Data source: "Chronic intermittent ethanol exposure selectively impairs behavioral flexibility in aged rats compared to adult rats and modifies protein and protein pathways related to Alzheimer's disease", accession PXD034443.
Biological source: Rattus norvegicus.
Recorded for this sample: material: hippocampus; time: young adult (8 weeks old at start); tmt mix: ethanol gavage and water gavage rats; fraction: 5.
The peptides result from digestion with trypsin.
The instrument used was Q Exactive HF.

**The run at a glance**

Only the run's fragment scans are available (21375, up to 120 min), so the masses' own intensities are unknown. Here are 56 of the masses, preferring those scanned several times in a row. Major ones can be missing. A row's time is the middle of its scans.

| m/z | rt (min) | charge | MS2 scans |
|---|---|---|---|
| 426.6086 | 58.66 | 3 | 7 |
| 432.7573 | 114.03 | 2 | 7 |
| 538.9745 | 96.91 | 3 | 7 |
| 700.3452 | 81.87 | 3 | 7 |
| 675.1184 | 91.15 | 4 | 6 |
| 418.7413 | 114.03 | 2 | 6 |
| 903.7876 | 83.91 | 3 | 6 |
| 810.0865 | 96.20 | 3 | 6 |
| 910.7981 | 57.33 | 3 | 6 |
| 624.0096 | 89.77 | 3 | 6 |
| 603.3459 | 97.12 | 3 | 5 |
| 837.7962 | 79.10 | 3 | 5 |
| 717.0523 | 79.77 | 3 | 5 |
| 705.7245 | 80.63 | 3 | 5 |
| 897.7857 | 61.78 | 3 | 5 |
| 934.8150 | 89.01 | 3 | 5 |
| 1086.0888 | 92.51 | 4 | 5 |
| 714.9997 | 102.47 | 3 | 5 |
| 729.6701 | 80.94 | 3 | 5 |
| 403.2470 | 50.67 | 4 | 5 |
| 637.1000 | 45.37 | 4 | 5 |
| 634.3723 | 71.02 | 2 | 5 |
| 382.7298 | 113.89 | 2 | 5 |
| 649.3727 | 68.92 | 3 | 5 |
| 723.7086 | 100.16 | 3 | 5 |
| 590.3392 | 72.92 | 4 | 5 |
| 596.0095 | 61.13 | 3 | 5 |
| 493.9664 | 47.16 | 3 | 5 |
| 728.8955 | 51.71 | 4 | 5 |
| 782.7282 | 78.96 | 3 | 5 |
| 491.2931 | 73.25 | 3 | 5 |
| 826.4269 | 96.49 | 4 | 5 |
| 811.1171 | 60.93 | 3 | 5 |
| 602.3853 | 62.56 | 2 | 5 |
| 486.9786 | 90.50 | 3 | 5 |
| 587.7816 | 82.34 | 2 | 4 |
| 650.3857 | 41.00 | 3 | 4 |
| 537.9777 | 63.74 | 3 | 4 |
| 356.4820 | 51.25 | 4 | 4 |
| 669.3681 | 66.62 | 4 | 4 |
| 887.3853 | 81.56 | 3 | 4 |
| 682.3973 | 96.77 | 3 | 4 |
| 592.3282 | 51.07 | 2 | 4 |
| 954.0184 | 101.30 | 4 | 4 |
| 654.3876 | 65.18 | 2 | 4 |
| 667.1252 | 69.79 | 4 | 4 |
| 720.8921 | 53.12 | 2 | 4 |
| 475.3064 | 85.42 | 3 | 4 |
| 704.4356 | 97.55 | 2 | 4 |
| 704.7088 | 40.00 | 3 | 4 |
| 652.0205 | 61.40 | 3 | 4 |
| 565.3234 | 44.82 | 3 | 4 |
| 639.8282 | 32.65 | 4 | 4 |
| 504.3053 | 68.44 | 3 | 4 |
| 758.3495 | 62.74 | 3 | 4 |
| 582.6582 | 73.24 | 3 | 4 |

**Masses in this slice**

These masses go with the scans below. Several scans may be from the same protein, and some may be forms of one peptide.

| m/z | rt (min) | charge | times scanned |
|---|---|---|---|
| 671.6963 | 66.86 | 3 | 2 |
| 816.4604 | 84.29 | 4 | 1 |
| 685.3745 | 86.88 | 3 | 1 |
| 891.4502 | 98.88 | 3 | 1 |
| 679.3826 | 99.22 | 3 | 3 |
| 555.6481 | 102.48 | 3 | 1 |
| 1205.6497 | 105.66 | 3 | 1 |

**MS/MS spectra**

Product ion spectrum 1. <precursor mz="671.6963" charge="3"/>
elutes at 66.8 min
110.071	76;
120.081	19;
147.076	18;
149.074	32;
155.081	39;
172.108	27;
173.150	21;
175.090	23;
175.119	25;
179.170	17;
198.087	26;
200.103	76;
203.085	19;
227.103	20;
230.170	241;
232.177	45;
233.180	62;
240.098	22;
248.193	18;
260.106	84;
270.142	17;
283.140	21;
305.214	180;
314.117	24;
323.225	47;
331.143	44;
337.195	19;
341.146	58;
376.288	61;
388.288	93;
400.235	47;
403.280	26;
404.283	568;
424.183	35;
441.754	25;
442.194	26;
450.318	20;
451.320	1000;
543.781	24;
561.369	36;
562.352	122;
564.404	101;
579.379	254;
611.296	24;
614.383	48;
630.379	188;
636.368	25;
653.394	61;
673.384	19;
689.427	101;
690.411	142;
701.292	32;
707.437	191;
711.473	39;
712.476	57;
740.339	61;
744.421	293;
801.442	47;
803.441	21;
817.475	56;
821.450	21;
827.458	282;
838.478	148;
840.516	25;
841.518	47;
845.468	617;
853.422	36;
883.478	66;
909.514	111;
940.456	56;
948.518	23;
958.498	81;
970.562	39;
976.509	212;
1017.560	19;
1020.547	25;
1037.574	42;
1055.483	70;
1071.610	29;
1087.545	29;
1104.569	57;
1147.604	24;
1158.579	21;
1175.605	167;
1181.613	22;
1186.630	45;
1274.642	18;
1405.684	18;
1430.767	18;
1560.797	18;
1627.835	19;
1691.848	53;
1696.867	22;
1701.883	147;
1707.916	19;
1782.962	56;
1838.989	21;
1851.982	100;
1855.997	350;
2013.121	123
Leading candidate: (+304.21)-VPENTMQAMQQK(+304.21) (99%)
From: Alpha-actinin-1 (Actn1, Q9Z1P2)
Marked peaks: 451.320: y1 +K(+304.21), 579.379: y2 +Q, 707.437: y3 +Q, 838.478: y4 +M, 909.514: y5 +A, 1037.574: y6 +Q, 404.283: b1 +(+304.21)-V, 630.379: b3 +PE, 744.421: b4 +N, 845.468: b5 +T, 976.509: b6 +M, 1104.569: b7 +Q, 1175.605: b8 +A, 561.369: y2-H2O, 562.352: y2-NH3, 689.427: y3-H2O, 690.411: y3-NH3, 821.450: y4-NH3, 1020.547: y6-NH3, 827.458: b5-H2O, 958.498: b6-H2O, 1087.545: b7-NH3, 1158.579: b8-NH3, 376.288: a1, 817.475: a5, 948.518: a6, 1147.604: a8, 172.108: int(QA-CO), 175.090: int(AM-CO), 200.103: int(QA), 203.085: int(AM), 227.103: int(PE), 260.106: int(MQ), 331.143: int(MQA), 341.146: int(PEN), 442.194: int(PENT), 701.292: int(PENTMQ), 305.214: whole tag

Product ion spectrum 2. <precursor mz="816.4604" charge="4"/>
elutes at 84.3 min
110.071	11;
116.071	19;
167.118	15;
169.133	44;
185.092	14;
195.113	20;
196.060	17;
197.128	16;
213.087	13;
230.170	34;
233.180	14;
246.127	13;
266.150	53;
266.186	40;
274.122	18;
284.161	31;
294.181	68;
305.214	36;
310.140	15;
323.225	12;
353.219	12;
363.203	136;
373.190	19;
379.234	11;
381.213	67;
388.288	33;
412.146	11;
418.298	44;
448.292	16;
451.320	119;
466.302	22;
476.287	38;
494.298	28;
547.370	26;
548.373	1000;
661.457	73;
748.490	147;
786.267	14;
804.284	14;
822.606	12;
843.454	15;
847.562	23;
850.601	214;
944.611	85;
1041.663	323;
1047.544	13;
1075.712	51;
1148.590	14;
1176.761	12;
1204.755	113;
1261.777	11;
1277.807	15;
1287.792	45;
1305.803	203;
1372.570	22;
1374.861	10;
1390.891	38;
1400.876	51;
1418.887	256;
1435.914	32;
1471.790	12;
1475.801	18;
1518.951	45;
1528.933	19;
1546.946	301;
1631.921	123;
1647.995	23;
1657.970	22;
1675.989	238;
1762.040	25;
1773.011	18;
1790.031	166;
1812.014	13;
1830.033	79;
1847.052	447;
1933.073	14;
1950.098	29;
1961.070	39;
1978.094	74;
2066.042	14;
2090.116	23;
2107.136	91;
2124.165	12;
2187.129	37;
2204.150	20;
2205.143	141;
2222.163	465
Leading candidate: (+304.21)-LK(+304.21)PQETLQENGMEDPPVSLPK(+304.21) (99%)
From: Nucleolar protein 56 (Nop56, F7FCF9)
Marked peaks: 451.320: y1 +K(+304.21), 548.373: y2 +P, 661.457: y3 +L, 748.490: y4 +S, 847.562: y5 +V, 944.611: y6 +P, 1041.663: y7 +P, 418.298: b1 +(+304.21)-L, 850.601: b2 +K(+304.21), 1075.712: b4 +PQ, 1204.755: b5 +E, 1305.803: b6 +T, 1418.887: b7 +L, 1546.946: b8 +Q, 1675.989: b9 +E, 1790.031: b10 +N, 1847.052: b11 +G, 1978.094: b12 +M, 2107.136: b13 +E, 2222.163: b14 +D, 1287.792: b6-H2O, 1400.876: b7-H2O, 1528.933: b8-H2O, 1657.970: b9-H2O, 1773.011: b10-NH3, 1830.033: b11-NH3, 1961.070: b12-NH3, 2090.116: b13-NH3, 2204.150: b14-H2O, 2205.143: b14-NH3, 822.606: a2, 1176.761: a5, 1277.807: a6, 1390.891: a7, 1518.951: a8, 1647.995: a9, 1762.040: a10, 1950.098: a12, 1631.921: precursor++, 167.118: int(PP-CO), 169.133: int(PV-CO), 185.092: int(DP-CO), 195.113: int(PP), 197.128: int(PV), 213.087: int(DP), 266.150: int(PVS-H2O), 284.161: int(PVS), 294.181: int(PPV), 310.140: int(DPP), 381.213: int(PPVS), 494.298: int(PPVSL), 305.214: whole tag

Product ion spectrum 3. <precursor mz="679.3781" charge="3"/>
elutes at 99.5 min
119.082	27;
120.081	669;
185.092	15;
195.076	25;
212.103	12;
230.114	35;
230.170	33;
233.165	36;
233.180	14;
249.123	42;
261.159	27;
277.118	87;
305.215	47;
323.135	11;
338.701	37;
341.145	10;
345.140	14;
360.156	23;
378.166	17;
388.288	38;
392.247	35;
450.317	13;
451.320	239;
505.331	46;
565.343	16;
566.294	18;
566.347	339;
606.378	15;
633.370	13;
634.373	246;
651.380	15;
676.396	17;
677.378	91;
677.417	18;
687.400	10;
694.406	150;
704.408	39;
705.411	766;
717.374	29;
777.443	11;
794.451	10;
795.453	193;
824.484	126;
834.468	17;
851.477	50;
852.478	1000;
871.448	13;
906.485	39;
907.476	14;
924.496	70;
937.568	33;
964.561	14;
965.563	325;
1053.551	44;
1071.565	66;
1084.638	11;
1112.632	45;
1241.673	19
Leading candidate: (+304.21)-SLEAFIFETQDK(+304.21) (99%)
From: Hypoxia up-regulated protein 1 (Hyou1, Q63617)
Marked peaks: 451.320: y1 +K(+304.21), 566.347: y2 +D, 694.406: y3 +Q, 795.453: y4 +T, 924.496: y5 +E, 1071.565: y6 +F, 392.247: b1 +(+304.21)-S, 505.331: b2 +L, 634.373: b3 +E, 705.411: b4 +A, 852.478: b5 +F, 965.563: b6 +I, 1112.632: b7 +F, 1241.673: b8 +E, 676.396: y3-H2O, 677.378: y3-NH3, 338.701: y3-H2O++, 777.443: y4-H2O, 906.485: y5-H2O, 907.476: y5-NH3, 1053.551: y6-H2O, 687.400: b4-H2O, 834.468: b5-H2O, 606.378: a3, 677.417: a4, 824.484: a5, 937.568: a6, 1084.638: a7, 212.103: int(TQ-H2O), 230.114: int(TQ), 233.165: int(FI-CO), 249.123: int(FE-CO), 261.159: int(FI), 277.118: int(FE), 345.140: int(TQD), 360.156: int(FET-H2O), 378.166: int(FET), 120.081: immonium F, 305.215: whole tag

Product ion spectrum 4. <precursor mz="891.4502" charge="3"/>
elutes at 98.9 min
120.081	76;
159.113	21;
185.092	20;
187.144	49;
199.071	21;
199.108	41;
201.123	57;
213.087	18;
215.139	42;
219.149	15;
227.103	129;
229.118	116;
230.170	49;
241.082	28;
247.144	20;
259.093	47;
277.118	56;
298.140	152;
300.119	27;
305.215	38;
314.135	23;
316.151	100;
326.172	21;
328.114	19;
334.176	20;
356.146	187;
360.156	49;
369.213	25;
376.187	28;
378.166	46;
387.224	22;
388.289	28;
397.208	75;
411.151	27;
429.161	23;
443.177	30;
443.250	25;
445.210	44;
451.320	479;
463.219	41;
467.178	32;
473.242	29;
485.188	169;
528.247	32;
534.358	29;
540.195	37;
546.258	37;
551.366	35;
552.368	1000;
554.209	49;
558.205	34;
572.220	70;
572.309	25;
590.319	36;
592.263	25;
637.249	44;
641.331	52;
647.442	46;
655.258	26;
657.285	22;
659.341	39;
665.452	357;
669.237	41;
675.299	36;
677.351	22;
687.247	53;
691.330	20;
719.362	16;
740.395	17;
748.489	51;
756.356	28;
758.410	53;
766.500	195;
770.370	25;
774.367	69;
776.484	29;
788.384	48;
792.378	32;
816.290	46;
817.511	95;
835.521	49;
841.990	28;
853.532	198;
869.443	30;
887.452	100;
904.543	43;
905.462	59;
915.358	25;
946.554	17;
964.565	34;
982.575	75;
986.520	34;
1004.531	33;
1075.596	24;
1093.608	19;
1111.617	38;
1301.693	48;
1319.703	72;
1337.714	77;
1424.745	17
Leading candidate: VESVFETLVEDSPEEESTLTK(+304.21) (99%)
From: Hypoxia up-regulated protein 1 (Hyou1, Q63617)
Marked peaks: 451.320: y1 +K(+304.21), 552.368: y2 +T, 665.452: y3 +L, 766.500: y4 +T, 853.532: y5 +S, 982.575: y6 +E, 1111.617: y7 +E, 1337.714: y9 +PE, 1424.745: y10 +S, 229.118: b2 +VE, 316.151: b3 +S, 691.330: b6 +VFE, 792.378: b7 +T, 905.462: b8 +L, 1004.531: b9 +V, 534.358: y2-H2O, 647.442: y3-H2O, 748.489: y4-H2O, 835.521: y5-H2O, 964.565: y6-H2O, 1093.608: y7-H2O, 1319.703: y9-H2O, 298.140: b3-H2O, 397.208: b4-H2O, 774.367: b7-H2O, 887.452: b8-H2O, 986.520: b9-H2O, 201.123: a2, 185.092: int(SP), 187.144: int(TL-CO), 199.108: int(PE-CO), 215.139: int(TL), 219.149: int(VF-CO), 227.103: int(PE), 241.082: int(EE-H2O), 247.144: int(VF), 259.093: int(EE), 277.118: int(FE), 300.119: int(DSP), 314.135: int(SPE), 334.176: int(SVF), 356.146: int(PEE), 360.156: int(FET-H2O), 376.187: int(VFE), 378.166: int(FET), 429.161: int(EDSP), 443.177: int(SPEE), 443.250: int(ETLV), 463.219: int(ESVF), 485.188: int(PEEE), 572.220: int(PEEES), 120.081: immonium F, 305.215: whole tag

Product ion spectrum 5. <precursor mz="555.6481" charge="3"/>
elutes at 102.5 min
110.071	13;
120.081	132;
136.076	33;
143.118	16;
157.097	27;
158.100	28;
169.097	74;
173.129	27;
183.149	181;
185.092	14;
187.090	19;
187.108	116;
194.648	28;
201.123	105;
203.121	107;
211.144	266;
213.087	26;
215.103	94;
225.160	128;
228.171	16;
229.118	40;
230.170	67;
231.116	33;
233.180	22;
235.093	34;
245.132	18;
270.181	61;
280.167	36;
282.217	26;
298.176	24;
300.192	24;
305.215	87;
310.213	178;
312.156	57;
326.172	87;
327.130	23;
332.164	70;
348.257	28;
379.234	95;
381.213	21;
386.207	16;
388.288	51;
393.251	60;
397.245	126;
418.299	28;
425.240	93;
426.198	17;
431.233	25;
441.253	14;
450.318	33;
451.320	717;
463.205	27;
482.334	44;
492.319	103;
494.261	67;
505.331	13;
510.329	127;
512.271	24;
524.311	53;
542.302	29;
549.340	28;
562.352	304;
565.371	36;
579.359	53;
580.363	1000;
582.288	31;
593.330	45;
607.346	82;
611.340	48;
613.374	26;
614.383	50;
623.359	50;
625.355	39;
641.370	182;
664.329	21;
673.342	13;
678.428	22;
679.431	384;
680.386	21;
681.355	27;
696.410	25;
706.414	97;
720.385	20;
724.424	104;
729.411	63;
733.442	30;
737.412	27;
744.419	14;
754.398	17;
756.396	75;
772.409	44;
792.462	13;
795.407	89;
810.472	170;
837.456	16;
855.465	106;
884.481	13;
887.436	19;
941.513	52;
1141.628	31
Leading candidate: VDPLVSLMMVEK(+304.21) (99%)
From: 26S proteasome regulatory subunit 8 (Psmc5, P62198)
Marked peaks: 451.320: y1 +K(+304.21), 580.363: y2 +E, 679.431: y3 +V, 810.472: y4 +M, 941.513: y5 +M, 1141.628: y7 +SL, 215.103: b2 +VD, 312.156: b3 +P, 425.240: b4 +L, 524.311: b5 +V, 611.340: b6 +S, 724.424: b7 +L, 855.465: b8 +M, 562.352: y2-H2O, 792.462: y4-H2O, 593.330: b6-H2O, 706.414: b7-H2O, 837.456: b8-H2O, 187.108: a2, 397.245: a4, 173.129: int(SL-CO), 183.149: int(PL-CO), 185.092: int(DP-CO), 201.123: int(SL), 203.121: int(MV-CO), 211.144: int(PL), 213.087: int(DP), 229.118: int(VE), 231.116: int(MV), 245.132: int(LM), 300.192: int(LVS), 310.213: int(PLV), 326.172: int(DPL), 332.164: int(SLM), 431.233: int(VSLM), 463.205: int(SLMM), 510.329: int(PLVSL), 641.370: int(PLVSLM), 305.215: whole tag

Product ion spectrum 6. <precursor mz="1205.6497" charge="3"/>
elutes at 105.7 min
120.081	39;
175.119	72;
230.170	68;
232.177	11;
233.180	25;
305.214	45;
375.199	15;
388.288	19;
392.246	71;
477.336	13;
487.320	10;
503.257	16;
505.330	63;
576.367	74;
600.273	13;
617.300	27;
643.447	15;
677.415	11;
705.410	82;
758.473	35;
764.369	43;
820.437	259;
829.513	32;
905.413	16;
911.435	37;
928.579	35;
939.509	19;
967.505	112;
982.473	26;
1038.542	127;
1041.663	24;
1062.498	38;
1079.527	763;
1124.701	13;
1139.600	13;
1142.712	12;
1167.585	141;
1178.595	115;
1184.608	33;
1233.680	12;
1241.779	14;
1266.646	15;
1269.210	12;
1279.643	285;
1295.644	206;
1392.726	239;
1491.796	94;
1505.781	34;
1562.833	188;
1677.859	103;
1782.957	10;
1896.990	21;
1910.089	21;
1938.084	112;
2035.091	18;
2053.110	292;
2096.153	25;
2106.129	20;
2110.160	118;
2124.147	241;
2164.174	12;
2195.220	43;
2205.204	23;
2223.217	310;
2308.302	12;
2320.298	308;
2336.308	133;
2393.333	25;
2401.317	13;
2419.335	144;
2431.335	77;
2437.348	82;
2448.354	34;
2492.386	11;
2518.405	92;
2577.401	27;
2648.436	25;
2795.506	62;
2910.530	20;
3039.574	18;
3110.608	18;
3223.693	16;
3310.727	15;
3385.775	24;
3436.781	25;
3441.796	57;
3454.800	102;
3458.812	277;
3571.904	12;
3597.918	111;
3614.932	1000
Leading candidate: (+304.21)-SLAEDFAEQPIK(+304.21)DAVITVPAFFNQAER (99%)
From: Hypoxia up-regulated protein 1 (Hyou1, Q63617)
Marked peaks: 175.119: y1 +R, 375.199: y3 +AE, 503.257: y4 +Q, 617.300: y5 +N, 764.369: y6 +F, 911.435: y7 +F, 982.473: y8 +A, 1079.527: y9 +P, 1178.595: y10 +V, 1279.643: y11 +T, 1392.726: y12 +I, 1491.796: y13 +V, 1562.833: y14 +A, 1677.859: y15 +D, 2110.160: y16 +K(+304.21), 2320.298: y18 +PI, 2448.354: y19 +Q, 2577.401: y20 +E, 2648.436: y21 +A, 2795.506: y22 +F, 2910.530: y23 +D, 3039.574: y24 +E, 3110.608: y25 +A, 3223.693: y26 +L, 392.246: b1 +(+304.21)-S, 505.330: b2 +L, 576.367: b3 +A, 705.410: b4 +E, 820.437: b5 +D, 967.505: b6 +F, 1038.542: b7 +A, 1167.585: b8 +E, 1295.644: b9 +Q, 1505.781: b11 +PI, 1938.084: b12 +K(+304.21), 2053.110: b13 +D, 2124.147: b14 +A, 2223.217: b15 +V, 2336.308: b16 +I, 2437.348: b17 +T, 600.273: y5-NH3, 1062.498: y9-NH3, 2431.335: y19-NH3, 487.320: b2-H2O, 2035.091: b13-H2O, 2106.129: b14-H2O, 2205.204: b15-H2O, 2419.335: b17-H2O, 2518.405: b18-H2O, 477.336: a2, 677.415: a4, 939.509: a6, 1910.089: a12, 2096.153: a14, 2195.220: a15, 2308.302: a16, 3614.932: precursor, 643.447: int(PIK(+304.21)), 758.473: int(PIK(+304.21)D), 829.513: int(PIK(+304.21)DA), 928.579: int(PIK(+304.21)DAV), 120.081: immonium F, 305.214: whole tag

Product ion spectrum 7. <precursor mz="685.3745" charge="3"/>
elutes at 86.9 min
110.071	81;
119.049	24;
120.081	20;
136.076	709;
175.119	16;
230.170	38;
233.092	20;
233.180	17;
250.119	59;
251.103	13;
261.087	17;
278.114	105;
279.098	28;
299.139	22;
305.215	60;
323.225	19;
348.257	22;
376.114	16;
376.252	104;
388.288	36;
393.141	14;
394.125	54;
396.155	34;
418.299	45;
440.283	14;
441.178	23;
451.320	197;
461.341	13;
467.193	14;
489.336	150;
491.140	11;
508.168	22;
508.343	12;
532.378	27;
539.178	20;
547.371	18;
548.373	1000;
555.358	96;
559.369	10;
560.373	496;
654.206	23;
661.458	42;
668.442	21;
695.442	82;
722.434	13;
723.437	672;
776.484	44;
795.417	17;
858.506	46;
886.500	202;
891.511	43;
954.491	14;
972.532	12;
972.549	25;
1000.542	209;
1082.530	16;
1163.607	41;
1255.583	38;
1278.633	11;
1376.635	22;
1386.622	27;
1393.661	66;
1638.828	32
Leading candidate: (+304.21)-ALAYYNYDDLPK(+304.21) (99%)
From: Acyl-coenzyme A thioesterase 1 (Acot1, O88267) (or a close relative)
Marked peaks: 451.320: y1 +K(+304.21), 548.373: y2 +P, 661.458: y3 +L, 776.484: y4 +D, 891.511: y5 +D, 376.252: b1 +(+304.21)-A, 489.336: b2 +L, 560.373: b3 +A, 723.437: b4 +Y, 886.500: b5 +Y, 1000.542: b6 +N, 1163.607: b7 +Y, 1278.633: b8 +D, 1393.661: b9 +D, 1376.635: b9-NH3, 348.257: a1, 461.341: a2, 532.378: a3, 695.442: a4, 858.506: a5, 972.549: a6, 250.119: int(YN-CO), 251.103: int(YD-CO), 278.114: int(YN), 279.098: int(YD), 393.141: int(NYD), 394.125: int(YDD), 441.178: int(YYN), 508.168: int(NYDD), 136.076: immonium Y, 305.215: whole tag

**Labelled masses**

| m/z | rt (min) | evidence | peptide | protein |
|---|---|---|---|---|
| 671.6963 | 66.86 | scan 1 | (+304.21)-VPENTMQAMQQK(+304.21) | Actn1 |
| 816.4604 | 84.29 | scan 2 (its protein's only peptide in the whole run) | (+304.21)-LK(+304.21)PQETLQENGMEDPPVSLPK(+304.21) | Nop56 (rests on one peptide) |
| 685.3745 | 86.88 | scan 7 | (+304.21)-ALAYYNYDDLPK(+304.21) | Acot1 (or a close relative) |
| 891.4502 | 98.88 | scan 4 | VESVFETLVEDSPEEESTLTK(+304.21) | Hyou1 |
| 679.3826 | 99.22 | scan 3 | (+304.21)-SLEAFIFETQDK(+304.21) | Hyou1 |
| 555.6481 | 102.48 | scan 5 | VDPLVSLMMVEK(+304.21) | Psmc5 |
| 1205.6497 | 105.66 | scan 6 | (+304.21)-SLAEDFAEQPIK(+304.21)DAVITVPAFFNQAER | Hyou1 |

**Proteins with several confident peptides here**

- Scans 3, 4 and 6: 3 peptides of Hypoxia up-regulated protein 1 (Hyou1, Q63617). These scans cover residues 159-185, 556-576 and 742-753 of its 999 residues.